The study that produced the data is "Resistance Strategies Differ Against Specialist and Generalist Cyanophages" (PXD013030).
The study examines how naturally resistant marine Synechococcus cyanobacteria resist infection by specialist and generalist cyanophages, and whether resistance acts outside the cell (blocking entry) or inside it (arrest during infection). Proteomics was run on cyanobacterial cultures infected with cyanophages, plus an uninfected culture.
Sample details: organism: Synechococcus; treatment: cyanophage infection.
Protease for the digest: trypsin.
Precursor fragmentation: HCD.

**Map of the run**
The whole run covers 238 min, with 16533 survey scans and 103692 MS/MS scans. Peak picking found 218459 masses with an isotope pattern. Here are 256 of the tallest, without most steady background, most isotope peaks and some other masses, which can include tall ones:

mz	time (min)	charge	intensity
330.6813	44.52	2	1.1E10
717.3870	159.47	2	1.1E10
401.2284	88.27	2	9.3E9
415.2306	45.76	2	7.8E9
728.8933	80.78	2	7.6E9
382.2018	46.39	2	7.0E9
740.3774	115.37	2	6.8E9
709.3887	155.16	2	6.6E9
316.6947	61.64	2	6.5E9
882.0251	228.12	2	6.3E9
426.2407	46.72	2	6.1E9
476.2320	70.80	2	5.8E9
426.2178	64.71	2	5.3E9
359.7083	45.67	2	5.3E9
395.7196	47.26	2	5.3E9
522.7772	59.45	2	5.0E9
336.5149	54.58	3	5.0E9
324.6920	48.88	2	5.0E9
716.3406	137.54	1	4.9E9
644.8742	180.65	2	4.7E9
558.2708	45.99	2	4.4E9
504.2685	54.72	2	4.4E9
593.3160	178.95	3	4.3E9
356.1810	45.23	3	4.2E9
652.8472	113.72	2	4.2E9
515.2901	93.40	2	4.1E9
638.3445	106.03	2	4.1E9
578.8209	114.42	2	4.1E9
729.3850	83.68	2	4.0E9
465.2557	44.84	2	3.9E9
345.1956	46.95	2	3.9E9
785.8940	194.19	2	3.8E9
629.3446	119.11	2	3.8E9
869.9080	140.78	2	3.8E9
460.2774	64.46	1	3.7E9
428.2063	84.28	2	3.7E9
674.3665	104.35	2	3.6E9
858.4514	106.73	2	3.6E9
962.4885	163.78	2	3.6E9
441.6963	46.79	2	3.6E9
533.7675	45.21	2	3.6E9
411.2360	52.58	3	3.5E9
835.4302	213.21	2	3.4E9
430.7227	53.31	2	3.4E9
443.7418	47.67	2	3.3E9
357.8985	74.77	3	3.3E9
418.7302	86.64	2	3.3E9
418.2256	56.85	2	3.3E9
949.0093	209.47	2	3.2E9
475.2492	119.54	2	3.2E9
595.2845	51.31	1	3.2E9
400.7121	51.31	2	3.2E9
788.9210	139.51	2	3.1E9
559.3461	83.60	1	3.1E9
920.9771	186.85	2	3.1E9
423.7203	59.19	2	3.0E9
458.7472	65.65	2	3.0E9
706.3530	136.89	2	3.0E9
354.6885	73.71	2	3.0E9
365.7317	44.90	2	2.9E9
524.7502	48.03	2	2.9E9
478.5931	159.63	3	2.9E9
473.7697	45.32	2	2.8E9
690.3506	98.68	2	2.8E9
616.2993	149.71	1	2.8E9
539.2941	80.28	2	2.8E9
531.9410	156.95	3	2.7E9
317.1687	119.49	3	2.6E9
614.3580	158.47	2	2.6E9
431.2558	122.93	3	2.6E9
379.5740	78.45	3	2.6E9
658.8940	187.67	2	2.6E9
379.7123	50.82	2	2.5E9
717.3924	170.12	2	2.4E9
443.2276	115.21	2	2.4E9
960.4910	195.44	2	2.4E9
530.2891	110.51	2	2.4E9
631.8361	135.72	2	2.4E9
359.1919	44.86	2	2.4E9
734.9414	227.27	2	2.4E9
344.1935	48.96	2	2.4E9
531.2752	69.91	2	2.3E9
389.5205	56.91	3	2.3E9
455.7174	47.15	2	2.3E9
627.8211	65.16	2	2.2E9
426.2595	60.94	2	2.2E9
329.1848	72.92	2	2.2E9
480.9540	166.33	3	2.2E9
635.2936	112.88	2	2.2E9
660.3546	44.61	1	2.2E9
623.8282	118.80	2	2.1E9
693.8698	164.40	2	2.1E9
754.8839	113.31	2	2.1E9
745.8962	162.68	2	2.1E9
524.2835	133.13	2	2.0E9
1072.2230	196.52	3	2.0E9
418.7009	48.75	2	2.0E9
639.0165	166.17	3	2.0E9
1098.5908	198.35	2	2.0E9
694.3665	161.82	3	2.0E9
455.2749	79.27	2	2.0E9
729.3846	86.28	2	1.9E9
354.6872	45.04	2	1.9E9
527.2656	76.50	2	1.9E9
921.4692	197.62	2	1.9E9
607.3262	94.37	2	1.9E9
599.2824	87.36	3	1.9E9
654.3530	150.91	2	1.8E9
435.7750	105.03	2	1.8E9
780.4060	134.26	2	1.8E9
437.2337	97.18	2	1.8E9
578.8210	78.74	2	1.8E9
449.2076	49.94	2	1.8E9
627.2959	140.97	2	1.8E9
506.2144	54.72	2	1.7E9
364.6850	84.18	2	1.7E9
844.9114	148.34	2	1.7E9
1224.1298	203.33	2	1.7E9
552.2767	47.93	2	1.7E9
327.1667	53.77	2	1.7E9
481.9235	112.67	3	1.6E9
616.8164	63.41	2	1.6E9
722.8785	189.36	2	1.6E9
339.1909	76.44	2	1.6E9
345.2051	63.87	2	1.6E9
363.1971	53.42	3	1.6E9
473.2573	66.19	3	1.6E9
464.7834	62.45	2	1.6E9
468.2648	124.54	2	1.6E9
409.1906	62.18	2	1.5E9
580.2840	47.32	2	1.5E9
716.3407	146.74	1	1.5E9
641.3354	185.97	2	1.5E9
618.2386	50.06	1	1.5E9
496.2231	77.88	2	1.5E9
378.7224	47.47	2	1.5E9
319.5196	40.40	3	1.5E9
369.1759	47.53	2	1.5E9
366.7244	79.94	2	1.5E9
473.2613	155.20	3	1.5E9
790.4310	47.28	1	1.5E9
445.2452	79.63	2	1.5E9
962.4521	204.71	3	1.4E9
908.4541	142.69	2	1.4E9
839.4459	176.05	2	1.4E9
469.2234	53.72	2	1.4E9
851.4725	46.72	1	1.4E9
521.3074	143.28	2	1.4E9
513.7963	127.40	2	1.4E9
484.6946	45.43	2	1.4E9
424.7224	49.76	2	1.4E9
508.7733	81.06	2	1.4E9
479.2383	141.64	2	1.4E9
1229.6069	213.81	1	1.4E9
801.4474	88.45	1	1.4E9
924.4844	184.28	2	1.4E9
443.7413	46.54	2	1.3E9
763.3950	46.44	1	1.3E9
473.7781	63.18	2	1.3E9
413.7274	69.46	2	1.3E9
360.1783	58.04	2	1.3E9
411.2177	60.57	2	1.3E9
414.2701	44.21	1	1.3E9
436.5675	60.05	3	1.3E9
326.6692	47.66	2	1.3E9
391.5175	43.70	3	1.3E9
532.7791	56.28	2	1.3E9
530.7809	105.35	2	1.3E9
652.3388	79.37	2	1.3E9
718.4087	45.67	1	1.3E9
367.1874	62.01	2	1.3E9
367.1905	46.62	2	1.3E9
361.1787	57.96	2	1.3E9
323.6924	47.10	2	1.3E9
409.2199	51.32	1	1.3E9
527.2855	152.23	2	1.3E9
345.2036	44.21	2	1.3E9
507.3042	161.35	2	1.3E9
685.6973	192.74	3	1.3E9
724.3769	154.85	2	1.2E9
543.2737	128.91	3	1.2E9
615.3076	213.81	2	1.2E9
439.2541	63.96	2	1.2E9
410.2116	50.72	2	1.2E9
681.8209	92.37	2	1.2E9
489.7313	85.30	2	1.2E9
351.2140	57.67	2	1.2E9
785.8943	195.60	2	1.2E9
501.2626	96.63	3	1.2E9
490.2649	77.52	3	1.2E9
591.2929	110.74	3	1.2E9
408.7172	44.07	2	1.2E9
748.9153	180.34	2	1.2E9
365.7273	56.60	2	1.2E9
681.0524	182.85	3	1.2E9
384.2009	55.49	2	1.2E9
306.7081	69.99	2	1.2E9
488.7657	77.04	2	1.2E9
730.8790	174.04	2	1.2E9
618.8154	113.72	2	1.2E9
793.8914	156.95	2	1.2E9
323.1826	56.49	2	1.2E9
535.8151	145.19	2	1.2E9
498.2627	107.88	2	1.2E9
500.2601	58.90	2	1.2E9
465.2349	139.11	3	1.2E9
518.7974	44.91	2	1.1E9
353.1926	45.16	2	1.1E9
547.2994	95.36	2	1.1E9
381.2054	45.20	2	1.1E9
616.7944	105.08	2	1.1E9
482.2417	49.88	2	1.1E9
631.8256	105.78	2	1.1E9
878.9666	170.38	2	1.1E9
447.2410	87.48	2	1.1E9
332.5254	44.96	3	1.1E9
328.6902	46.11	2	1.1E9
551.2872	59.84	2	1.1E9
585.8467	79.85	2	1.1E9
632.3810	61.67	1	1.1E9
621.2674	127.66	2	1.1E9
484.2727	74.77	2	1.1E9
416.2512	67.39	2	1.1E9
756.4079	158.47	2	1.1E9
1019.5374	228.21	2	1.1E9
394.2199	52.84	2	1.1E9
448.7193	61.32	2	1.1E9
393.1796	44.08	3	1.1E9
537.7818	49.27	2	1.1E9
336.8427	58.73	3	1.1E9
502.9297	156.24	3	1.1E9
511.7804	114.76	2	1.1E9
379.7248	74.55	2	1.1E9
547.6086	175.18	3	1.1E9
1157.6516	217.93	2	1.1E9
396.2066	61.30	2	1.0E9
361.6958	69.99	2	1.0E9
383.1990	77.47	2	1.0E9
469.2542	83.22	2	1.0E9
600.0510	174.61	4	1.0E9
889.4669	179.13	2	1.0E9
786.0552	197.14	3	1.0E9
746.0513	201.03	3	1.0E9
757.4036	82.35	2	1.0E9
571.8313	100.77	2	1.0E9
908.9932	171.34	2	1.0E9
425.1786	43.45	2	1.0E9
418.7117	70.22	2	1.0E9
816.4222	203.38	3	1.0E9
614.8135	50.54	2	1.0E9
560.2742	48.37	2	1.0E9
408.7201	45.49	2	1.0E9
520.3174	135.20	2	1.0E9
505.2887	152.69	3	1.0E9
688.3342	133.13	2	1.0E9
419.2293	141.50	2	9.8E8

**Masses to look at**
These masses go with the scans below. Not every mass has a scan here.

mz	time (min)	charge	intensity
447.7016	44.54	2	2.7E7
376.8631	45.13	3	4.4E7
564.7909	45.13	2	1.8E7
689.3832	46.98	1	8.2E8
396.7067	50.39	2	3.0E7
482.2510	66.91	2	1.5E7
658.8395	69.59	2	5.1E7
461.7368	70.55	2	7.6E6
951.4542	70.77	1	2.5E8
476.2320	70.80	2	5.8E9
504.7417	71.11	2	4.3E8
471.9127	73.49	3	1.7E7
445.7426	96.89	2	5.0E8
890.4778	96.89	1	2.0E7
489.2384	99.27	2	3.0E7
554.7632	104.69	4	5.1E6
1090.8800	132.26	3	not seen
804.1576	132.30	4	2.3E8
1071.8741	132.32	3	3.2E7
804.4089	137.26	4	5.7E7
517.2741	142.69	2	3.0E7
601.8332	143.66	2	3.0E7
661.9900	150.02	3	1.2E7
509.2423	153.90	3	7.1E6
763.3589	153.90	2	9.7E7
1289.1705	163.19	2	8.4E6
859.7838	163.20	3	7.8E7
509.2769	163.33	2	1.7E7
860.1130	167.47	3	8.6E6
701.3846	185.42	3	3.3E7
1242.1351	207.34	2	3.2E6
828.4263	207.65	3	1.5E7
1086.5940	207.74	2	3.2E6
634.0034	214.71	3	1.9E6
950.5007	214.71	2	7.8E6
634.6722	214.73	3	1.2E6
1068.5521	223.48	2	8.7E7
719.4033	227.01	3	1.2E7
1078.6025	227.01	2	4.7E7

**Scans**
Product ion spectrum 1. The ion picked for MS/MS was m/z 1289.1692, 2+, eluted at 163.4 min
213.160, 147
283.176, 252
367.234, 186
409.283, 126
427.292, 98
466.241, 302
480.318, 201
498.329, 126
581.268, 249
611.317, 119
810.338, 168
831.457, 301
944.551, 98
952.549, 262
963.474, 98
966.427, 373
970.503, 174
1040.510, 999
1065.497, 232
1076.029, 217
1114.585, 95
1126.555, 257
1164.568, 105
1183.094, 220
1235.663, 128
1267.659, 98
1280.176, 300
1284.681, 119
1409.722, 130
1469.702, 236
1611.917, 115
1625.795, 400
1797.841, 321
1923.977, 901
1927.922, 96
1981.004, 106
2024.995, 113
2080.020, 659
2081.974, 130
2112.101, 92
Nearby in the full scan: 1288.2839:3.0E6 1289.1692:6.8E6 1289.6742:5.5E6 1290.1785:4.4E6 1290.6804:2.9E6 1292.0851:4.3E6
Peptide call: VILTAPGKGDGVGTFVVGVNDDQYR
P(correct): 99%
Runners-up: none close
Fragment assignments: 213.160: b2; 283.176: internal PGK; 409.283: b4-18; 427.292: b4; 466.241: y3; 480.318: b5-18; 498.329: b5; 581.268: y4; 810.338: y6; 952.549: b10; 963.474: y18^2; 966.427: y8; 1040.510: y20^2; 1065.497: y9; 1076.029: y21^2; 1126.555: y22^2; 1164.568: y10; 1183.094: y23^2; 1280.176: prec-18^2; 1469.702: y13; 1611.917: b17; 1625.795: y15; 1797.841: y17; 2080.020: y20; 2112.101: b22

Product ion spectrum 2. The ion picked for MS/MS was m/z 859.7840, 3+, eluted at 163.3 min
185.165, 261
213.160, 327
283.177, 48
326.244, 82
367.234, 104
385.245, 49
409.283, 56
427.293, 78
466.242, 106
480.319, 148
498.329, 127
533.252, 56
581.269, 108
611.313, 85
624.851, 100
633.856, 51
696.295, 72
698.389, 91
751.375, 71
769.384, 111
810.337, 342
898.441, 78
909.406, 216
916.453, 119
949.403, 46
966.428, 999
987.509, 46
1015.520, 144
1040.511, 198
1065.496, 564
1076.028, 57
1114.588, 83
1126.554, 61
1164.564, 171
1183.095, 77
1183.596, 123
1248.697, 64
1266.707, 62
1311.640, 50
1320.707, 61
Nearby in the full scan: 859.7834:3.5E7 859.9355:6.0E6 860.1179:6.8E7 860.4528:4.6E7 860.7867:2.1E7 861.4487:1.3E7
Same neutral mass as scan 1, in a different charge state and at about the same time. The peaks in common include scan 1's y6, y8, y9, y10, y20^2, y21^2, y22^2 and y23^2.
Peptide call: VILTAPGKGDGVGTFVVGVNDDQYR
P(correct): 99%
Runners-up: none close
Fragment assignments: 185.165: a2; 213.160: b2; 283.177: internal PGK; 326.244: b3; 409.283: b4-18; 427.293: b4; 466.242: y3; 480.319: b5-18; 498.329: b5; 533.252: y9^2; 581.269: y4; 624.851: b14-18^2; 633.856: b14^2; 696.295: y5; 698.389: b15-18^2; 751.375: y22^3; 810.337: y6; 909.406: y7; 949.403: y8-17; 966.428: y8; 1040.511: y20^2; 1065.496: y9; 1076.028: y21^2; 1126.554: y22^2; 1164.564: y10; 1183.095: y23^2; 1183.596: y23^2 isotope; 1248.697: b14-18; 1266.707: b14; 1311.640: y11

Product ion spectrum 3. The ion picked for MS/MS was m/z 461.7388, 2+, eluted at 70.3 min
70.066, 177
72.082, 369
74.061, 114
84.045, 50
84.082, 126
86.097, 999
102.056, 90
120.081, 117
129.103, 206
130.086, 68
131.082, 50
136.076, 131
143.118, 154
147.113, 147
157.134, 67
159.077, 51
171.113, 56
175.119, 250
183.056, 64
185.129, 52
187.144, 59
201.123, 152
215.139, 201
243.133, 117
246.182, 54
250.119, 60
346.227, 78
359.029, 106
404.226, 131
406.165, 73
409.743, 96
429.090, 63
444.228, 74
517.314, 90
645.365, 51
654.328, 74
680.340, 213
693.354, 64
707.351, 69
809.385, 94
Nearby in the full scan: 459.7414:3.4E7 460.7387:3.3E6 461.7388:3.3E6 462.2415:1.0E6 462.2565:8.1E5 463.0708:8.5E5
Peptide call: LEM(diox)LGTAR
P(correct): 90%
Runners-up: none close
Fragment assignments: 74.061: imm(T); 84.045: imm(E-18); 86.097: imm(L/I); 102.056: imm(E); 131.082: internal GT-28; 143.118: internal LG-28; 159.077: internal GT; 171.113: internal LG; 175.119: y1; 215.139: a2; 243.133: b2; 404.226: y4; 406.165: b3; 517.314: y5; 680.340: y6; 809.385: y7

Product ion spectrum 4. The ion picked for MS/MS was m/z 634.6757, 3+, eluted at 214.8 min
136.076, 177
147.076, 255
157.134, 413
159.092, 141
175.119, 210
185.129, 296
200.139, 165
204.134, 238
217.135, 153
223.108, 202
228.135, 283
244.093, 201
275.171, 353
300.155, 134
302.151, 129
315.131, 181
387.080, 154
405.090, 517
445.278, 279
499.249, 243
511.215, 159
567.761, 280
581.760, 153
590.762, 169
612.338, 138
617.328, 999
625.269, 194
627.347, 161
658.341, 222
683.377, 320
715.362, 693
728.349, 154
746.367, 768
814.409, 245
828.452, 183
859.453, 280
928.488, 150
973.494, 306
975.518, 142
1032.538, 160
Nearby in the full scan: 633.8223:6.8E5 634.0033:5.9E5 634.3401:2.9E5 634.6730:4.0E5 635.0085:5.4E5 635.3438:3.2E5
Peptide call: ALDQALAMLNLEGN(deam)GLAGK selected as M+2
P(correct): 90%
Runners-up: none close
Fragment assignments: 157.134: a2; 185.129: b2; 200.139: internal LN-28; 204.134: y2; 228.135: internal LN; 244.093: internal DQ; 275.171: y3; 300.155: b3; 315.131: internal DQA; 445.278: y5; 499.249: b5; 612.338: b6; 617.328: y7; 683.377: b7; 728.349: y8-18; 746.367: y8; 814.409: b8; 859.453: y9; 973.494: y10

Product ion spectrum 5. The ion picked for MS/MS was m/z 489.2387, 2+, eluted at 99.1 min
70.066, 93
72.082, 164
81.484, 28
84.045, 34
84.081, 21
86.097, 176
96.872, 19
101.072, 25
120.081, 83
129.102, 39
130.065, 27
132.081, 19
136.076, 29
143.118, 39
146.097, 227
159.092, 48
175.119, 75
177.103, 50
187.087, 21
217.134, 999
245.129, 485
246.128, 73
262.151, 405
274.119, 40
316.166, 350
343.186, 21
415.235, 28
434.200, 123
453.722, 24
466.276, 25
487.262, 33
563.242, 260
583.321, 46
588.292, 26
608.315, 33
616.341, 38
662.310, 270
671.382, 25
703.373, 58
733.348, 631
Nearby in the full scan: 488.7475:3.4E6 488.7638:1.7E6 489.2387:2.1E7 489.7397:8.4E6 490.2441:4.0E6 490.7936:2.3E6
Peptide call: (+26)-AFAVEGDSR
P(correct): 80%
Runners-up: other (20%)
Fragment assignments: 70.066: a1; 72.082: imm(V); 84.045: imm(E-18); 120.081: imm(F); 175.119: y1; 217.134: a2; 245.129: b2; 262.151: y2; 316.166: b3; 415.235: b4; 434.200: y4; 563.242: y5; 662.310: y6; 733.348: y7

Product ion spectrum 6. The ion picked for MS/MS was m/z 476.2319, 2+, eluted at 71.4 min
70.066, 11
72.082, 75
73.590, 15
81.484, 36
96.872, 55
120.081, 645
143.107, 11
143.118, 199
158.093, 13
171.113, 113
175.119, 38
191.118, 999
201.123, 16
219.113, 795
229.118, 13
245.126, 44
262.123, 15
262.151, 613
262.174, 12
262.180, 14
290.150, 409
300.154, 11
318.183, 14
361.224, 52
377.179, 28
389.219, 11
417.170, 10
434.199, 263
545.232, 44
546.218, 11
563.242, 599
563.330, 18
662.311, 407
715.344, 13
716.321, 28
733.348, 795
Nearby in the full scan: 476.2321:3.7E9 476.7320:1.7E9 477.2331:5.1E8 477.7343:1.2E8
Peptide call: AFAVEGDSR
P(correct): 99%
Runners-up: none close
Fragment assignments: 72.082: imm(V); 120.081: imm(F); 143.118: internal AV-28; 158.093: y1-17; 171.113: internal AV; 175.119: y1; 191.118: a2; 201.123: internal VE-28; 219.113: b2; 229.118: internal VE; 245.126: y2-17; 262.151: y2; 290.150: b3; 300.154: internal AVE; 318.183: internal FAV; 361.224: a4; 377.179: y3; 389.219: b4; 417.170: y4-17; 434.199: y4; 545.232: y5-18; 546.218: y5-17; 563.242: y5; 662.311: y6; 715.344: y7-18; 716.321: y7-17; 733.348: y7

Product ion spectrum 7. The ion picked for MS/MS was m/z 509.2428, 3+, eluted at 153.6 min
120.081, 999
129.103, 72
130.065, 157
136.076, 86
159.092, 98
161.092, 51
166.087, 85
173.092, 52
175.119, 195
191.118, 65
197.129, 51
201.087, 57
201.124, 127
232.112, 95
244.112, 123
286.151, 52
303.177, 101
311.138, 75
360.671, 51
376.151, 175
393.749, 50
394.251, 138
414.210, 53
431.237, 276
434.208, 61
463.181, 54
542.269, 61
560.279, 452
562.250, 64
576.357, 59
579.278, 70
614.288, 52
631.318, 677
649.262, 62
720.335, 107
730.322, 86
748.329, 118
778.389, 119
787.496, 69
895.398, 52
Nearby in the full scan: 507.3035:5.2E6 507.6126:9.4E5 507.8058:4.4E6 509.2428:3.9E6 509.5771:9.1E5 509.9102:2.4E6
Peptide call: VPYDSWFAEQQR
P(correct): 99%
Runners-up: none close
Fragment assignments: 120.081: imm(F); 136.076: imm(Y); 159.092: imm(W); 173.092: internal AE-28; 175.119: y1; 197.129: b2; 201.087: internal AE; 286.151: y2-17; 303.177: y2; 376.151: internal PYD; 414.210: y3-17; 431.237: y3; 463.181: internal PYDS; 542.269: y4-18; 560.279: y4; 562.250: b5; 614.288: y5-17; 631.318: y5; 649.262: internal PYDSW; 720.335: a6; 730.322: b6-18; 748.329: b6; 778.389: y6; 895.398: b7

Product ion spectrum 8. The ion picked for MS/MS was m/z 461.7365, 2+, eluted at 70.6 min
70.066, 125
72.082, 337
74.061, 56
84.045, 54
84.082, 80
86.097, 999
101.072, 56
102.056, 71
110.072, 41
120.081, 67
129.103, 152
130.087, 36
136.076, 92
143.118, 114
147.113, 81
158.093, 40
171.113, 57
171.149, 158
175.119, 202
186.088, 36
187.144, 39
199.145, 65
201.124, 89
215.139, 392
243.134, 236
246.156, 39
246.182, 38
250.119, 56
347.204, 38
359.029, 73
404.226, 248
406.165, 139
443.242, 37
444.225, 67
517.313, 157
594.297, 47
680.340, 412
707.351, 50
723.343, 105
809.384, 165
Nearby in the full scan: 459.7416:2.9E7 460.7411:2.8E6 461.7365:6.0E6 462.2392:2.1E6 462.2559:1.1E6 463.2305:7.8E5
Same precursor as scan 3 and at about the same time. The peaks in common include that scan's b2, b3, y1, y4, y5, y6 and y7.
Peptide call: LEM(diox)LGTAR
P(correct): 90%
Runners-up: none close
Fragment assignments: 74.061: imm(T); 84.045: imm(E-18); 86.097: imm(L/I); 102.056: imm(E); 143.118: internal LG-28; 158.093: y1-17; 171.113: internal LG; 175.119: y1; 215.139: a2; 243.134: b2; 246.156: y2; 347.204: y3; 404.226: y4; 406.165: b3; 517.313: y5; 680.340: y6; 809.384: y7

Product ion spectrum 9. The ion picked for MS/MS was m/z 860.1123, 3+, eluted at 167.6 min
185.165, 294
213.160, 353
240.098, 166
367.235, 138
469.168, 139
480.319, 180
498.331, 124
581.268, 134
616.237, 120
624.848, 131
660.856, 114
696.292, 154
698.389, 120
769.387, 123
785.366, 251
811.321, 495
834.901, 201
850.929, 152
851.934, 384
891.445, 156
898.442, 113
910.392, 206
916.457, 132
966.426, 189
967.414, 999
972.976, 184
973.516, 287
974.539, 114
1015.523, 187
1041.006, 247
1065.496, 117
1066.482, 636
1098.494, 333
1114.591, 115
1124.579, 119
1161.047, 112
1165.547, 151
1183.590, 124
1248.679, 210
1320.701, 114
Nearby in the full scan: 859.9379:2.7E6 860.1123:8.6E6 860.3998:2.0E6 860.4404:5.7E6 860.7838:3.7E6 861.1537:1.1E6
Relative to scan 2, the neutral mass is about 0.98 Da heavier. Recurring here: scan 2's b2, b5, y4 and y5. Moved by the same mass: that scan's y6 to 811.321, y7 to 910.392, y8 to 967.414, y9 to 1066.482, y10 to 1165.547.
Peptide call: VILTAPGKGDGVGTFVVGVN(deam)DDQYR
P(correct): 90%
Runners-up: none close
Fragment assignments: 185.165: a2; 213.160: b2; 480.319: b5-18; 498.331: b5; 581.268: y4; 624.848: b14-18^2; 696.292: y5; 698.389: b15-18^2; 811.321: y6; 910.392: y7; 967.414: y8; 1041.006: y20^2; 1066.482: y9; 1165.547: y10; 1183.590: y23^2; 1248.679: b14-18

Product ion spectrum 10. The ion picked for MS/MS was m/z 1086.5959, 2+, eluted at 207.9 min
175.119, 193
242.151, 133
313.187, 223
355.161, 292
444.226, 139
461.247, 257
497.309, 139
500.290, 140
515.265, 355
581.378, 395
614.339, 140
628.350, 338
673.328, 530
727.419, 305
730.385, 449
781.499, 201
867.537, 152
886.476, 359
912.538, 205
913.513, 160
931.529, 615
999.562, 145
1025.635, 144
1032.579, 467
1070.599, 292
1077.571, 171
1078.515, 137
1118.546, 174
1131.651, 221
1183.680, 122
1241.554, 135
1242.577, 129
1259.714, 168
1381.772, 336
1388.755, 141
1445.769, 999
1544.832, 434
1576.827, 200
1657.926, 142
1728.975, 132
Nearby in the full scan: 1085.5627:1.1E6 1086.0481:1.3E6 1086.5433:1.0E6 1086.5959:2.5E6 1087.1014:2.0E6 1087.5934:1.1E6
Peptide call: MALQALVGEQVTPSM(ox)LNLLK
P(correct): 90%
Runners-up: none close
Fragment assignments: 242.151: internal LQ; 313.187: internal ALQ; 444.226: b4; 515.265: b5; 628.350: b6; 727.419: b7; 867.537: y8-64; 913.513: y8-18; 931.529: y8; 1032.579: y9; 1131.651: y10; 1259.714: y11; 1381.772: y13-64; 1388.755: y12; 1445.769: y13; 1544.832: y14; 1657.926: y15; 1728.975: y16

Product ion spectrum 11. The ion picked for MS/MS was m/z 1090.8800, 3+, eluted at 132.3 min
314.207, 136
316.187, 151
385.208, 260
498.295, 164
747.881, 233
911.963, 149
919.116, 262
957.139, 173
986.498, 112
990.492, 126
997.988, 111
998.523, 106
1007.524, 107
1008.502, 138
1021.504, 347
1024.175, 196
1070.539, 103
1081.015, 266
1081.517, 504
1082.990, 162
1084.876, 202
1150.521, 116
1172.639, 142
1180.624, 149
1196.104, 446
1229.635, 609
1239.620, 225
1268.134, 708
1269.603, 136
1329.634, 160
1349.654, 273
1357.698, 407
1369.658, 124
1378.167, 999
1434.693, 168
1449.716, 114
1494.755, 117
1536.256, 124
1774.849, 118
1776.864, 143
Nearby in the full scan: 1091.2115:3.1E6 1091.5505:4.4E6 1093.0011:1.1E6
Peptide call: VTTTIGYGSPNK(cam)GDTAGVHGAPLGEDETVLTR
P(correct): 35%
Runners-up: other (65%)
Fragment assignments: 314.207: internal TVL; 316.187: internal TTI; 385.208: b4-18; 498.295: b5-18; 747.881: y14^2; 911.963: y18^2; 990.492: y29^3; 997.988: y20^2; 1021.504: b21^2; 1024.175: y30^3; 1084.876: prec-18^3; 1196.104: y23^2; 1229.635: y11; 1239.620: y24^2; 1268.134: y25^2; 1349.654: y26^2; 1357.698: y13; 1369.658: y27-17^2; 1378.167: y27^2; 1434.693: y28^2; 1494.755: y14; 1776.864: b18

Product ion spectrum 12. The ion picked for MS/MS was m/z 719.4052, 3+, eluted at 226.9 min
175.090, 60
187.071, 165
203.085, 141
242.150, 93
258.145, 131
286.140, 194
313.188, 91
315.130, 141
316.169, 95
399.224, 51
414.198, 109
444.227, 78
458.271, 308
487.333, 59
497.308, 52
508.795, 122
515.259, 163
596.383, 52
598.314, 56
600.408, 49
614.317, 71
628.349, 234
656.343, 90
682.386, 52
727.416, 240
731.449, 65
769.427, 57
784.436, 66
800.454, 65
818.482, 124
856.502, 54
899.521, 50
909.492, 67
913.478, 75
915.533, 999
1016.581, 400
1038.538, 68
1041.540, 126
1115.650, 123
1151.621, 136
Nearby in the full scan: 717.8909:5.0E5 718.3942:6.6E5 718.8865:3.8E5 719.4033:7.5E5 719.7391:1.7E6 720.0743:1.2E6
Against scan 10, this peptide measures about 15.98 Da lighter. Shared peaks include that scan's b4, b6 and b7. Shifted by that mass: that scan's y8 to 915.533, y9 to 1016.581, y10 to 1115.650.
Peptide call: MALQALVGEQVTPSMLNLLK
P(correct): 90%
Runners-up: none close
Fragment assignments: 175.090: a2; 187.071: internal GE; 203.085: b2; 242.150: internal LQ; 286.140: internal VGE; 313.188: internal ALQ; 315.130: internal GEQ; 316.169: b3; 399.224: internal LVGE; 414.198: internal VGEQ; 444.227: b4; 458.271: y8^2; 508.795: y9^2; 600.408: y5; 628.349: b6; 656.343: internal PSMLNL; 727.416: b7; 731.449: y6; 784.436: b8; 818.482: y7; 913.478: b9; 915.533: y8; 1016.581: y9; 1041.540: b10; 1115.650: y10

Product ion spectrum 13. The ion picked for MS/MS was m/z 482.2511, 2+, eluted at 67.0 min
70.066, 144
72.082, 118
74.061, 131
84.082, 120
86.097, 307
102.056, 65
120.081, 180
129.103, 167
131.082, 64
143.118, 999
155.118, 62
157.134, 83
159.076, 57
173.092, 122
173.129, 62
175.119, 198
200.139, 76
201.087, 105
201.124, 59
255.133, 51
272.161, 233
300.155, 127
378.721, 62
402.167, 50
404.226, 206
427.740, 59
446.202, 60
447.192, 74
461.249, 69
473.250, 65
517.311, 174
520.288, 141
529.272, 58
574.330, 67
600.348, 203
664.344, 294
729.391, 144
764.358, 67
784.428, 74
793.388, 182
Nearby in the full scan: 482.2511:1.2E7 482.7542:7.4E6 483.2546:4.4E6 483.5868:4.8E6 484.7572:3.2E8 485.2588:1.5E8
Against scan 3, this peptide measures about 41.02 Da heavier. The peaks in common include that scan's y1, y4 and y5. Moved by the same mass: that scan's b3 to 447.192.
Peptide call: (cam)-LEM(ox)LGTAR
P(correct): 85%
Runners-up: other (15%)
Fragment assignments: 74.061: imm(T); 86.097: imm(L/I); 102.056: imm(E); 131.082: internal GT-28; 143.118: a1; 159.076: internal GT; 173.092: internal TA; 175.119: y1; 272.161: a2; 300.155: b2; 404.226: y4; 447.192: b3; 473.250: prec-18^2; 517.311: y5; 600.348: y6-64; 664.344: y6; 729.391: y7-64; 793.388: y7

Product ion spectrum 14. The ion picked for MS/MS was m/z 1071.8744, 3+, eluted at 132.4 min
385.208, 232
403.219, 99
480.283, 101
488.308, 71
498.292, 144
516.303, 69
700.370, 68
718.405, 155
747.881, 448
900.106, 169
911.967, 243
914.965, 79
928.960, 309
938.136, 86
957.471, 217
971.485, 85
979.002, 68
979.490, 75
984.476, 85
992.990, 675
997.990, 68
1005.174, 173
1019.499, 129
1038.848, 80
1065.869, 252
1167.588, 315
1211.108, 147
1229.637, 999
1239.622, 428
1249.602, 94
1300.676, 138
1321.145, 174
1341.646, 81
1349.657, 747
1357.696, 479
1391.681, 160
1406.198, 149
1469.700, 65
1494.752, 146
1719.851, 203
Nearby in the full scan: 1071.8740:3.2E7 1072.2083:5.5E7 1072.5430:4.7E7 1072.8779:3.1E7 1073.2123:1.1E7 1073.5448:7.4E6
Peptide call: VTTTIGYGSPNKGDTAGVHGAPLGEDETVLTR
P(correct): 90%
Runners-up: none close
Fragment assignments: 385.208: b4-18; 403.219: b4; 488.308: a5; 498.292: b5-18; 516.303: b5; 718.405: y6; 747.881: y14^2; 911.967: y18^2; 928.960: b19^2; 957.471: b20^2; 971.485: y29^3; 984.476: b21-17^2; 992.990: b21^2; 997.990: y20^2; 1019.499: y9; 1038.848: y31^3; 1065.869: prec-18^3; 1167.588: y23^2; 1211.108: y24^2; 1229.637: y11; 1239.622: y25^2; 1300.676: y12; 1321.145: y26^2; 1349.657: y27^2; 1357.696: y13; 1391.681: b14; 1406.198: y28^2; 1494.752: y14; 1719.851: b18

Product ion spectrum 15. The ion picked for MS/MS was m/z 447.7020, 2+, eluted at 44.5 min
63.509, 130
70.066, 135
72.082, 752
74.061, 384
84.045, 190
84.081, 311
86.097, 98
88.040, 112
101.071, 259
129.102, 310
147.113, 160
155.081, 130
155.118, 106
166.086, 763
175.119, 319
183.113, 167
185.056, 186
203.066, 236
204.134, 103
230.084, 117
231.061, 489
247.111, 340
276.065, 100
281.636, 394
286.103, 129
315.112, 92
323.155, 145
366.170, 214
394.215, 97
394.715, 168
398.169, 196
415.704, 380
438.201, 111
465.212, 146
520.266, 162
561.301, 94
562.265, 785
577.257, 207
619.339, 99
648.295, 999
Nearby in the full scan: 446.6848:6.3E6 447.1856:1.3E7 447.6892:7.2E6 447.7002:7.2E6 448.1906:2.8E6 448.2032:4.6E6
Peptide call: VM(ox)AEASDR
P(correct): 95%
Runners-up: none close
Fragment assignments: 72.082: imm(V); 84.045: imm(E-18); 88.040: imm(D); 175.119: y1; 183.113: b2-64; 247.111: b2; 366.170: y7-64^2; 398.169: y7^2; 415.704: prec-64^2; 577.257: y5; 648.295: y6

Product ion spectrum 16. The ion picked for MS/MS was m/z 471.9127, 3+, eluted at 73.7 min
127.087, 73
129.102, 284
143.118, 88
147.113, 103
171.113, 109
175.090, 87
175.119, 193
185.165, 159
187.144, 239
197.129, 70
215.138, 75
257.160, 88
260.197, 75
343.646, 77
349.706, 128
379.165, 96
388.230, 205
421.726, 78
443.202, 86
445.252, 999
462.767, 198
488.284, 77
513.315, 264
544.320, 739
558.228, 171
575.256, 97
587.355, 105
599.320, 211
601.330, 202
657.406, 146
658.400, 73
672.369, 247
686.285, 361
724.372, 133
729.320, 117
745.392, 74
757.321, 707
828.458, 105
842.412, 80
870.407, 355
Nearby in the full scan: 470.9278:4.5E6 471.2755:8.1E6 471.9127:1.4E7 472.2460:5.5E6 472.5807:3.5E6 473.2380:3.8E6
Peptide call: RGNDDQALVGGVGR
P(correct): 99%
Runners-up: none close
Fragment assignments: 175.119: y1; 343.646: b6^2; 379.165: b7^2; 388.230: y4; 443.202: b4; 445.252: y5; 544.320: y6; 558.228: b5; 657.406: y7; 686.285: b6; 757.321: b7; 842.412: a8; 870.407: b8

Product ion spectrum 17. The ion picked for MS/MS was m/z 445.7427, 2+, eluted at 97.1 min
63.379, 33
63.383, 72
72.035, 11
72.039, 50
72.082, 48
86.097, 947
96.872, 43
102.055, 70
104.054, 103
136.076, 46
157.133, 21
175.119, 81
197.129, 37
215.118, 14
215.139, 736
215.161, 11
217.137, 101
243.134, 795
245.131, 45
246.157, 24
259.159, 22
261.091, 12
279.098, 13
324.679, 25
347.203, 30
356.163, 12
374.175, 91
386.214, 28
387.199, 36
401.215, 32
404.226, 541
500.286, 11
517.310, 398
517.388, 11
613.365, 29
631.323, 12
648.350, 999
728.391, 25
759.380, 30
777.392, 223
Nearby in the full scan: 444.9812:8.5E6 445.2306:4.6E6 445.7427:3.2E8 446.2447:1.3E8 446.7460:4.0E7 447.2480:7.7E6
Against scan 8, the neutral mass is about 31.99 Da lighter. Recurring here: that scan's b2, y1, y2, y3, y4 and y5. Moved by the same mass: scan 8's b3 to 374.175, y6 to 648.350, y7 to 777.392.
Peptide call: LEMLGTAR
P(correct): 99%
Runners-up: none close
Fragment assignments: 86.097: imm(L/I); 102.055: imm(E); 104.054: imm(M); 175.119: y1; 215.139: a2; 217.137: internal ML-28; 243.134: b2; 245.131: internal ML; 246.157: y2; 259.159: y5^2; 261.091: internal EM; 324.679: y6^2; 347.203: y3; 356.163: b3-18; 374.175: b3; 386.214: y4-18; 387.199: y4-17; 404.226: y4; 500.286: y5-17; 517.310: y5; 631.323: y6-17; 648.350: y6; 759.380: y7-18; 777.392: y7

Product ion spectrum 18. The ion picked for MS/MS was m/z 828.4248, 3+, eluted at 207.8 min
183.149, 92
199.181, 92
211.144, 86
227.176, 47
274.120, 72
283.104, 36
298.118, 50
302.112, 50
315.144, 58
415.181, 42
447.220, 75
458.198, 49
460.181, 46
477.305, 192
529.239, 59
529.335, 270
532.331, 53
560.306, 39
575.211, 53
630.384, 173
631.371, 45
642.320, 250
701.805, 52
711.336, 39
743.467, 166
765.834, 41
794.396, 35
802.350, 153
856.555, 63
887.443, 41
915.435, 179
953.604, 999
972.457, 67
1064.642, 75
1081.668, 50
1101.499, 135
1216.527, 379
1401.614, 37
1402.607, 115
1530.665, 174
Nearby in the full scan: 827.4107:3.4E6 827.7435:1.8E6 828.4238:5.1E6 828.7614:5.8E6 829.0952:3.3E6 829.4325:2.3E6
Peptide call: DRADAIC(cam)LGEDWQPLLTPALTK
P(correct): 99%
Runners-up: none close
Fragment assignments: 183.149: internal PL-28; 199.181: internal LL-28; 211.144: internal PL; 227.176: internal LL; 274.120: internal IC(cam); 302.112: internal DW; 315.144: internal WQ; 415.181: internal LGED; 458.198: b4; 477.305: y9^2; 529.239: b5; 529.335: y5; 532.331: y10-18^2; 630.384: y6; 642.320: b6; 701.805: b12^2; 743.467: y7; 765.834: b13^2; 802.350: b7; 856.555: y8; 887.443: a8; 915.435: b8; 953.604: y9; 972.457: b9; 1064.642: y10-17; 1081.668: y10; 1101.499: b10; 1216.527: b11; 1402.607: b12; 1530.665: b13

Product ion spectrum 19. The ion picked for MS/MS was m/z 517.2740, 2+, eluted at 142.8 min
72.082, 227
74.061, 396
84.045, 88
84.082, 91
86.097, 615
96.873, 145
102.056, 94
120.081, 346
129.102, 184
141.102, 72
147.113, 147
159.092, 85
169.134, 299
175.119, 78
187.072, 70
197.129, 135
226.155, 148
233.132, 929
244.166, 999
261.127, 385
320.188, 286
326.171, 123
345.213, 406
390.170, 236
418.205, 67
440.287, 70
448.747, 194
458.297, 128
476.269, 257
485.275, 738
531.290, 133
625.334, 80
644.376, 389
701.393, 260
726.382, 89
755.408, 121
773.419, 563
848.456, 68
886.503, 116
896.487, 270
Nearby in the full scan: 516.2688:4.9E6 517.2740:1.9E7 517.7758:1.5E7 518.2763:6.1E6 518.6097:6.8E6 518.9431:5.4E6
Peptide call: M(ox)LEWLTPK
P(correct): 99%
Runners-up: none close
Fragment assignments: 74.061: imm(T); 84.045: imm(E-18); 84.082: imm(K-17); 86.097: imm(L/I); 102.056: imm(E); 129.102: y1-18; 147.113: y1; 159.092: imm(W); 197.129: b2-64; 226.155: y2-18; 233.132: a2; 244.166: y2; 261.127: b2; 326.171: b3-64; 345.213: y3; 390.170: b3; 440.287: y4-18; 458.297: y4; 485.275: prec-64^2; 625.334: b5-64; 644.376: y5; 726.382: b6-64; 755.408: y6-18; 773.419: y6; 886.503: y7

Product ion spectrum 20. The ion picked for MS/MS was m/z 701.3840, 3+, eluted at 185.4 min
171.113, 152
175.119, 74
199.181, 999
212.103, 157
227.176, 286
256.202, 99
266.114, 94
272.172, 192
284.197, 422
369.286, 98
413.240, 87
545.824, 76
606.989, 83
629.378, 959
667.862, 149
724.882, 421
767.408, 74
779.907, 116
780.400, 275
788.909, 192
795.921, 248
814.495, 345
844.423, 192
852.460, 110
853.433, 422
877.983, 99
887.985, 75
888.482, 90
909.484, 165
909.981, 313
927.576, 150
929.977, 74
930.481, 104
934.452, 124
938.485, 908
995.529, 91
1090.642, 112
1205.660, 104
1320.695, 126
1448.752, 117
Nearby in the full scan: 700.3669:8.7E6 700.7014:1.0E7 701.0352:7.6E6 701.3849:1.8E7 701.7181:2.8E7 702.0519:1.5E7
Peptide call: IIGLEQGADDYLGKPFLPR
P(correct): 99%
Runners-up: none close
Fragment assignments: 171.113: internal IG; 175.119: y1; 199.181: a2; 227.176: b2; 256.202: a3; 272.172: y2; 284.197: b3; 413.240: internal IGLE; 545.824: y9^2; 606.989: y16^3; 629.378: y5; 724.882: y13^2; 779.907: y14-18^2; 780.400: y14-17^2; 788.909: y14^2; 814.495: y7; 844.423: y15-18^2; 853.433: y15^2; 909.981: y16^2; 927.576: y8; 929.977: y17-17^2; 930.481: y17-17^2 isotope; 938.485: y17^2; 1090.642: y9; 1205.660: y10; 1320.695: y11; 1448.752: y13

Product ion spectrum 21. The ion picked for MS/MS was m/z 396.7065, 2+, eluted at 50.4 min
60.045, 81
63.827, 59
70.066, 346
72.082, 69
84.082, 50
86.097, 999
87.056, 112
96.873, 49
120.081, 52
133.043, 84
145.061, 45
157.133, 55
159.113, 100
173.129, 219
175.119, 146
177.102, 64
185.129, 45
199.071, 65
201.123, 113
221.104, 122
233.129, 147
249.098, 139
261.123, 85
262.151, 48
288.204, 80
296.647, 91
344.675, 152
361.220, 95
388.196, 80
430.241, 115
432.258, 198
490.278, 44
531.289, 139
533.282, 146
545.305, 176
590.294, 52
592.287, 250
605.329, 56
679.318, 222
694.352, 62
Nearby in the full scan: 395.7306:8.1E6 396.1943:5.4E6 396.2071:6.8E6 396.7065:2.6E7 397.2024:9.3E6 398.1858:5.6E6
Peptide call: LSC(cam)AVSR
P(correct): 99%
Runners-up: none close
Fragment assignments: 60.045: imm(S); 72.082: imm(V); 86.097: imm(L/I); 133.043: imm(C(cam)); 173.129: a2; 175.119: y1; 201.123: b2; 262.151: y2; 296.647: y5^2; 361.220: y3; 388.196: prec-17^2; 432.258: y4; 592.287: y5; 679.318: y6

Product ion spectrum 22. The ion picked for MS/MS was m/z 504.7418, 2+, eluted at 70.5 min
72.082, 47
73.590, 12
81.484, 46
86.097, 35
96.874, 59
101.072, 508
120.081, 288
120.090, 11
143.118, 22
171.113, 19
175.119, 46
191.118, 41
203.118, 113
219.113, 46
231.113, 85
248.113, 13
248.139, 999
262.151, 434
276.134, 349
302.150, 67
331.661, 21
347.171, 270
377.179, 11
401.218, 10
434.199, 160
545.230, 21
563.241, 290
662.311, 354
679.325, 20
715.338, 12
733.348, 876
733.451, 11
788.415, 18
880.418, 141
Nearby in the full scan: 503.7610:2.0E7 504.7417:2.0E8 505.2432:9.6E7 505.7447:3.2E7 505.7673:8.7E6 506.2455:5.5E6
Compared with scan 6, the neutral mass is about 57.02 Da heavier. Recurring here: that scan's y1, y2, y3, y4, y5, y6 and y7. Shifted by that mass: scan 6's b2 to 276.134, b3 to 347.171.
Peptide call: (cam)-AFAVEGDSR
P(correct): 85%
Runners-up: other (15%)
Fragment assignments: 72.082: imm(V); 101.072: a1; 120.081: imm(F); 143.118: internal AV-28; 171.113: internal AV; 175.119: y1; 191.118: internal FA-28; 219.113: internal FA; 248.139: a2; 262.151: y2; 276.134: b2; 331.661: y6^2; 347.171: b3; 377.179: y3; 434.199: y4; 545.230: y5-18; 563.241: y5; 662.311: y6; 715.338: y7-18; 733.348: y7; 880.418: y8

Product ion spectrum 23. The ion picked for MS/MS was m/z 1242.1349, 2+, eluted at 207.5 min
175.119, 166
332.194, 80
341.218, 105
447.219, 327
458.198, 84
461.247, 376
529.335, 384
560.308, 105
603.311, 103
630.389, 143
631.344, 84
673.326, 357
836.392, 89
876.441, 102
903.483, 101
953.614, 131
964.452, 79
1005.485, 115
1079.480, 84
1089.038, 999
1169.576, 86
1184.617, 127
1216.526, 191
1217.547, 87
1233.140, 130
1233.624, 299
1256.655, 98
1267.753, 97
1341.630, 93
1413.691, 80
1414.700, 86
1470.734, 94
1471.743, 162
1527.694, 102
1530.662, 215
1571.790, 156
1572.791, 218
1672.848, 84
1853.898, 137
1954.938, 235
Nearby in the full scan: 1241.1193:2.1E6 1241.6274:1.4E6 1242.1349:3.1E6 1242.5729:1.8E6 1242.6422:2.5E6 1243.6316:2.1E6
The same neutral mass as scan 18, in a different charge state and at about the same time. The peaks in common include that scan's b4, b11, b13, y5, y6 and y9.
Peptide call: DRADAIC(cam)LGEDWQPLLTPALTK
P(correct): 90%
Runners-up: none close
Fragment assignments: 458.198: b4; 529.335: y5; 630.389: y6; 953.614: y9; 1184.617: y21^2; 1216.526: b11; 1233.140: prec-18^2; 1233.624: prec-17^2; 1267.753: y11; 1530.662: b13; 1853.898: b16; 1954.938: b17

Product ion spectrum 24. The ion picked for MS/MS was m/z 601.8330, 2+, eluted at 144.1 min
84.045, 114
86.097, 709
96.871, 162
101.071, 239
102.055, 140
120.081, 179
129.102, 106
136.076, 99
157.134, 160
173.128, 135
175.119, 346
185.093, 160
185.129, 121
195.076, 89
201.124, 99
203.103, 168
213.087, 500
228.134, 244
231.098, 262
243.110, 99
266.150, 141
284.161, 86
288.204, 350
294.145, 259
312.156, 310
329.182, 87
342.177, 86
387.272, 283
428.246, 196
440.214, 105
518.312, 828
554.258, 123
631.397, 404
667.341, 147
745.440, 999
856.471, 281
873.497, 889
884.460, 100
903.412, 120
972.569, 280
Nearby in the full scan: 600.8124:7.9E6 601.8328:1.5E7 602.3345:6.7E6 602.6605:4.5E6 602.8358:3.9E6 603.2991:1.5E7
Peptide call: ETVQNIMVLR
P(correct): 99%
Runners-up: none close
Fragment assignments: 84.045: imm(E-18); 86.097: imm(L/I); 101.071: imm(Q); 102.055: a1; 173.128: internal TV-28; 175.119: y1; 201.124: internal TV; 203.103: a2; 213.087: b2-18; 228.134: internal VQ; 231.098: b2; 243.110: internal QN; 288.204: y2; 312.156: b3-18; 329.182: internal TVQ; 342.177: internal VQN; 387.272: y3; 440.214: b4-18; 518.312: y4; 554.258: b5-18; 631.397: y5; 667.341: b6-18; 745.440: y6; 856.471: y7-17; 873.497: y7; 972.569: y8

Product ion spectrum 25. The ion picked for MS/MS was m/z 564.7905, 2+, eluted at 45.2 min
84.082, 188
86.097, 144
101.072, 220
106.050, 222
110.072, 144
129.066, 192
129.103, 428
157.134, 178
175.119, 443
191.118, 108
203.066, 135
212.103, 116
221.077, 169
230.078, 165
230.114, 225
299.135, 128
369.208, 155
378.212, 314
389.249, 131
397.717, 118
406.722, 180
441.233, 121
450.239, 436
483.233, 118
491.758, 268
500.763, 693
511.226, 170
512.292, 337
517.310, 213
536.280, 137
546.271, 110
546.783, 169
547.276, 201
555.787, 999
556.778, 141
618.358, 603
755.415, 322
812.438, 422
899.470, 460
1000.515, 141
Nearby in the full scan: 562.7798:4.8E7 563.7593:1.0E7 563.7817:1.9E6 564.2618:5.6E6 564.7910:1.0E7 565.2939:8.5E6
Peptide call: GATSGHTQTLR
P(correct): 99%
Runners-up: none close
Fragment assignments: 86.097: imm(L/I); 101.072: a2; 110.072: imm(H); 129.066: b2; 175.119: y1; 212.103: b3-18; 230.114: b3; 299.135: b4-18; 369.208: y6-18^2; 378.212: y6^2; 389.249: y3; 397.717: y7-18^2; 406.722: y7^2; 441.233: y8-18^2; 450.239: y8^2; 483.233: a6; 491.758: y9-18^2; 500.763: y9^2; 511.226: b6; 517.310: y4; 536.280: y10^2; 555.787: prec-18^2; 618.358: y5; 755.415: y6; 812.438: y7; 899.470: y8; 1000.515: y9

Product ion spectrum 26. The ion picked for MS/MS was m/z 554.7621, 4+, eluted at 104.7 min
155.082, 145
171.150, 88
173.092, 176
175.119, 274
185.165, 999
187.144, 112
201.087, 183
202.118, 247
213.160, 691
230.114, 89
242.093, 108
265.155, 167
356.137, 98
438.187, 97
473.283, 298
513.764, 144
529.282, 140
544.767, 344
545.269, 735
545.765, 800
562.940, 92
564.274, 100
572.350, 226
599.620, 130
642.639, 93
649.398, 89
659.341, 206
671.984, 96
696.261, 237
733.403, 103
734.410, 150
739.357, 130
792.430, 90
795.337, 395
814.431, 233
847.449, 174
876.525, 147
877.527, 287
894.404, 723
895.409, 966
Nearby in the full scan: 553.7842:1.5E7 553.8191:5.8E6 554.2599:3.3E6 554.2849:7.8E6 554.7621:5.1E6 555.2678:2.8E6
Peptide call: EAAEQAHC(cam)PYSNFHVGAAVR selected as M+2
P(correct): 90%
Runners-up: none close
Fragment assignments: 173.092: a2; 175.119: y1; 201.087: b2; 473.283: y5; 529.282: y10^2; 572.350: y6; 659.341: y12^2; 671.984: y18^3; 739.357: y13^2

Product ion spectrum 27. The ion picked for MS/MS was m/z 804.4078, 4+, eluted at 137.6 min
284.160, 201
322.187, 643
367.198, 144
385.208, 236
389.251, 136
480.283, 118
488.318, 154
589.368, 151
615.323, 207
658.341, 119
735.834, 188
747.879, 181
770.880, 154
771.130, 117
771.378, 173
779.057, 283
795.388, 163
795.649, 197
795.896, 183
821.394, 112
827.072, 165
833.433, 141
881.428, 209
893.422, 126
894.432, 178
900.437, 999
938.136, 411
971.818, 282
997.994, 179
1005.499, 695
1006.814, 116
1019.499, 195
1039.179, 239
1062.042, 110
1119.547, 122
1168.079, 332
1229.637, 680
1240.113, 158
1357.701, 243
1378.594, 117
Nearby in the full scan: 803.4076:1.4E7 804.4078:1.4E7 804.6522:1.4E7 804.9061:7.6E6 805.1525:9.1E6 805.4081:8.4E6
Against scan 14, this peptide measures about 1.00 Da heavier. Shared peaks include scan 14's y9, y11, y13, y14^2 and y20^2. Moved by the same mass, divided by the ion's charge: that scan's y23^2 to 1168.079, y25^2 to 1240.113, y29^3 to 971.818, y31^3 to 1039.179.
Peptide call: VTTTIGYGSPN(deam)KGDTAGVHGAPLGEDETVLTR
P(correct): 50%
Runners-up: VTTTIGYGSPNKGDTAGVHGAPLGEDETVLTR selected as M+1 (45%)
The 1 Da shift has two readings: isotope or deamidation.
Fragment assignments under the best match: 284.160: b3-18; 385.208: b4-18; 389.251: y3; 488.318: y4; 589.368: y5; 615.323: y11^2; 747.879: y14^2; 779.057: y23^3; 827.072: y25^3; 833.433: y7; 881.428: y26^3; 900.437: y27^3; 938.136: y28^3; 971.818: y29^3; 997.994: y20^2; 1005.499: y30^3; 1019.499: y9; 1039.179: y31^3; 1062.042: y21^2; 1119.547: y22^2; 1168.079: y23^2; 1229.637: y11; 1240.113: y25^2; 1357.701: y13

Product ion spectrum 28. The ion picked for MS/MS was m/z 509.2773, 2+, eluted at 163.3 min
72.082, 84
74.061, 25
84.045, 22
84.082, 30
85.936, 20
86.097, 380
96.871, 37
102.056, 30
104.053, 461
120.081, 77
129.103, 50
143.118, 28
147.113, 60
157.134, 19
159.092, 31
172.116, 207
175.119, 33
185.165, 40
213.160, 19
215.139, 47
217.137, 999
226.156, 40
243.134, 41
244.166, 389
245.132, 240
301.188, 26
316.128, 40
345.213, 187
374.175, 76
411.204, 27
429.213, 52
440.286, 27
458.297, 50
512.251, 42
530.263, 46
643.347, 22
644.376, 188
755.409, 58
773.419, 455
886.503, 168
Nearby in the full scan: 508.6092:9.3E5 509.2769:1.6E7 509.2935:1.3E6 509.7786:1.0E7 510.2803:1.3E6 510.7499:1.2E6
Against scan 19, this peptide measures about 15.99 Da lighter. The peaks in common include scan 19's y1, y2, y3, y4, y5, y6 and y7. Moved by the same mass: that scan's b2 to 245.132, b3 to 374.175.
Peptide call: MLEWLTPK
P(correct): 99%
Runners-up: none close
Fragment assignments: 74.061: imm(T); 84.045: imm(E-18); 84.082: imm(K-17); 86.097: imm(L/I); 102.056: imm(E); 104.053: imm(M); 129.103: y1-18; 147.113: y1; 159.092: imm(W); 215.139: internal LT; 217.137: a2; 226.156: y2-18; 243.134: internal LE; 244.166: y2; 245.132: b2; 316.128: internal EW; 345.213: y3; 374.175: b3; 411.204: internal LEW-18; 429.213: internal LEW; 440.286: y4-18; 458.297: y4; 530.263: internal EWLT; 644.376: y5; 755.409: y6-18; 773.419: y6; 886.503: y7

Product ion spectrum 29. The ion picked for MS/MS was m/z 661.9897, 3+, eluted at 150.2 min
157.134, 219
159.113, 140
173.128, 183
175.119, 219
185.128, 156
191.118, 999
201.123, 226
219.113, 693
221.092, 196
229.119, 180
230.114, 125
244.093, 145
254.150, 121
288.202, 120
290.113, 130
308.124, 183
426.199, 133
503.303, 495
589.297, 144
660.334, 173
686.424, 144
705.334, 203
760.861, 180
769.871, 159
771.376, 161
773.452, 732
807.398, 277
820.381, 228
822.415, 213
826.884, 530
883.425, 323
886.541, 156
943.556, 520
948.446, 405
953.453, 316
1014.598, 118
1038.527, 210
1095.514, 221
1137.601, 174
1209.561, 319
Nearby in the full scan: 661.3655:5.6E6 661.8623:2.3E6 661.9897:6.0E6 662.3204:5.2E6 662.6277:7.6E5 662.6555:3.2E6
Peptide call: AFIDQTVNFGASDDPMKK
P(correct): 90%
Runners-up: none close
Fragment assignments: 173.128: internal TV-28; 191.118: a2; 201.123: internal TV; 219.113: b2; 229.119: internal ID; 230.114: internal QT; 244.093: internal DQ; 503.303: y4; 705.334: y13^2; 760.861: y14-17^2; 820.381: y7; 826.884: y15^2; 883.425: y16^2; 948.446: y9; 1095.514: y10; 1209.561: y11

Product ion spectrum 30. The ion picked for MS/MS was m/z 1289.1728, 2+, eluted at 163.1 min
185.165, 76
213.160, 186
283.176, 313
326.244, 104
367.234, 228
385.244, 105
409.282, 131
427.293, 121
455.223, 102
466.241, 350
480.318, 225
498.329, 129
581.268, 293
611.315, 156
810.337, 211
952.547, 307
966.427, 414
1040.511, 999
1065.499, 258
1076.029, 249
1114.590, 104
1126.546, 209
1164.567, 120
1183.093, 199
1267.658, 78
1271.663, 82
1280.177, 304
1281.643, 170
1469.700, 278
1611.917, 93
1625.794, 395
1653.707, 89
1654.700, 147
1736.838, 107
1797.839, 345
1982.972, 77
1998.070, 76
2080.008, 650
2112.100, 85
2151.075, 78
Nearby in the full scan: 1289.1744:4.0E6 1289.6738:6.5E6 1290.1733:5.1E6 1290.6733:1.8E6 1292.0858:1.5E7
Same neutral mass as scan 2, at another charge and at about the same time. Shared peaks include that scan's y6, y8, y9, y10, y20^2, y21^2, y22^2 and y23^2.
Peptide call: VILTAPGKGDGVGTFVVGVNDDQYR
P(correct): 99%
Runners-up: none close
Fragment assignments: 185.165: a2; 213.160: b2; 283.176: internal PGK; 326.244: b3; 409.282: b4-18; 427.293: b4; 455.223: internal PGKGD; 466.241: y3; 480.318: b5-18; 498.329: b5; 581.268: y4; 810.337: y6; 952.547: b10; 966.427: y8; 1040.511: y20^2; 1065.499: y9; 1076.029: y21^2; 1126.546: y22^2; 1164.567: y10; 1183.093: y23^2; 1469.700: y13; 1611.917: b17; 1625.794: y15; 1797.839: y17; 1982.972: y19; 2080.008: y20; 2112.100: b22

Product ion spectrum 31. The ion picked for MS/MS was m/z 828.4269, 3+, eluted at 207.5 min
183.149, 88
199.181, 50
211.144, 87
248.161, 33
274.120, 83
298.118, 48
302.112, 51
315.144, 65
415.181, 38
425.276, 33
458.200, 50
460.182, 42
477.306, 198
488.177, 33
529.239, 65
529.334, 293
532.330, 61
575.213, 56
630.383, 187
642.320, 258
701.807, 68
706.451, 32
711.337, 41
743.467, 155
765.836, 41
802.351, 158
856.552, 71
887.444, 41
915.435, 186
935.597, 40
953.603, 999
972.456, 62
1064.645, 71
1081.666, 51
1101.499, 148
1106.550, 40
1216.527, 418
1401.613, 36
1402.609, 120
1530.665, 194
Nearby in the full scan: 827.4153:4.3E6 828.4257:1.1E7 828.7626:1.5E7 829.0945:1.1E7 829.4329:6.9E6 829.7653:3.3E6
Same neutral mass as scan 23, in a different charge state and at about the same time. Shared peaks include that scan's b4, b11, b13, y5, y6 and y9.
Peptide call: DRADAIC(cam)LGEDWQPLLTPALTK
P(correct): 99%
Runners-up: none close
Fragment assignments: 183.149: internal PL-28; 211.144: internal PL; 248.161: y2; 274.120: internal IC(cam); 302.112: internal DW; 315.144: internal WQ; 415.181: internal LGED; 425.276: internal PLLT; 458.200: b4; 477.306: y9^2; 488.177: internal GEDW; 529.239: b5; 529.334: y5; 532.330: y10-18^2; 630.383: y6; 642.320: b6; 701.807: b12^2; 743.467: y7; 765.836: b13^2; 802.351: b7; 856.552: y8; 887.444: a8; 915.435: b8; 935.597: y9-18; 953.603: y9; 972.456: b9; 1064.645: y10-17; 1081.666: y10; 1101.499: b10; 1216.527: b11; 1402.609: b12; 1530.665: b13

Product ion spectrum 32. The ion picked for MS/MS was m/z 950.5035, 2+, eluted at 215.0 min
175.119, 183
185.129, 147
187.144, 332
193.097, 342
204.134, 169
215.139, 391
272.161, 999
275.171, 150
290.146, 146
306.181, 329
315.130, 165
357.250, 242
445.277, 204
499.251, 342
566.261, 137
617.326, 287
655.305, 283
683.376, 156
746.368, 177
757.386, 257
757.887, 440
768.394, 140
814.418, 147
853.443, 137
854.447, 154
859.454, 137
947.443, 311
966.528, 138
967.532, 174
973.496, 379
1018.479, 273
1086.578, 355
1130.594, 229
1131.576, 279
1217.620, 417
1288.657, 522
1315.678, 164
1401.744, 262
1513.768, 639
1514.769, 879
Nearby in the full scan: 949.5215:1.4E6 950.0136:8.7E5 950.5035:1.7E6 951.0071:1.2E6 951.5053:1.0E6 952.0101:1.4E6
Peptide call: ALDQALAMLNLEGN(deam)GLAGK
P(correct): 90%
Runners-up: none close
Fragment assignments: 185.129: b2; 204.134: y2; 272.161: a3; 275.171: y3; 315.130: internal DQA; 445.277: y5; 499.251: b5; 617.326: y7; 683.376: b7; 746.368: y8; 814.418: b8; 859.454: y9; 973.496: y10; 1086.578: y11; 1217.620: y12; 1288.657: y13; 1401.744: y14

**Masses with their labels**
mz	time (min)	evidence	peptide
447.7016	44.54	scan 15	VM(ox)AEASDR
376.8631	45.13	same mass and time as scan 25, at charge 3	GATSGHTQTLR
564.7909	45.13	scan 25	GATSGHTQTLR
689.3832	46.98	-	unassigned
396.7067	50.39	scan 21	LSC(cam)AVSR
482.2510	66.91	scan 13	(cam)-LEM(ox)LGTAR
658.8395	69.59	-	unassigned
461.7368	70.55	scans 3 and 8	LEM(diox)LGTAR
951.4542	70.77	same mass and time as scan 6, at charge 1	AFAVEGDSR
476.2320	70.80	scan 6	AFAVEGDSR
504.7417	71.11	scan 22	(cam)-AFAVEGDSR
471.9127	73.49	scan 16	RGNDDQALVGGVGR
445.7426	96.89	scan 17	LEMLGTAR
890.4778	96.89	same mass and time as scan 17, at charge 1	LEMLGTAR
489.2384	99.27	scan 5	(+26)-AFAVEGDSR (uncertain)
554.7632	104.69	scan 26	EAAEQAHC(cam)PYSNFHVGAAVR selected as M+2
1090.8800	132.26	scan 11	VTTTIGYGSPNK(cam)GDTAGVHGAPLGEDETVLTR (only a guess)
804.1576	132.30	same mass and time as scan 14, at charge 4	VTTTIGYGSPNKGDTAGVHGAPLGEDETVLTR
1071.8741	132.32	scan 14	VTTTIGYGSPNKGDTAGVHGAPLGEDETVLTR
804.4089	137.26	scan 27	VTTTIGYGSPN(deam)KGDTAGVHGAPLGEDETVLTR (uncertain)
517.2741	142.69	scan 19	M(ox)LEWLTPK
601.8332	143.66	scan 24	ETVQNIMVLR
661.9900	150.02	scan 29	AFIDQTVNFGASDDPMKK
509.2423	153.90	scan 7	VPYDSWFAEQQR
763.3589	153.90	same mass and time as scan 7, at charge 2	VPYDSWFAEQQR
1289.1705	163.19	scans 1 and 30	VILTAPGKGDGVGTFVVGVNDDQYR
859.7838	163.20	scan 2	VILTAPGKGDGVGTFVVGVNDDQYR
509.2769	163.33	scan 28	MLEWLTPK
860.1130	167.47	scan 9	VILTAPGKGDGVGTFVVGVN(deam)DDQYR
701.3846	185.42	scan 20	IIGLEQGADDYLGKPFLPR
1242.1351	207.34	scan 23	DRADAIC(cam)LGEDWQPLLTPALTK
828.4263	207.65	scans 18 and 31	DRADAIC(cam)LGEDWQPLLTPALTK
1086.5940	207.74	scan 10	MALQALVGEQVTPSM(ox)LNLLK
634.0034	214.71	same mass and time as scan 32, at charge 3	ALDQALAMLNLEGN(deam)GLAGK
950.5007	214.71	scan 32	ALDQALAMLNLEGN(deam)GLAGK
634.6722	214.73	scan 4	ALDQALAMLNLEGN(deam)GLAGK selected as M+2
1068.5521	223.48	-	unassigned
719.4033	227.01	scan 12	MALQALVGEQVTPSMLNLLK
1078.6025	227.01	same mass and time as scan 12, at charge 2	MALQALVGEQVTPSMLNLLK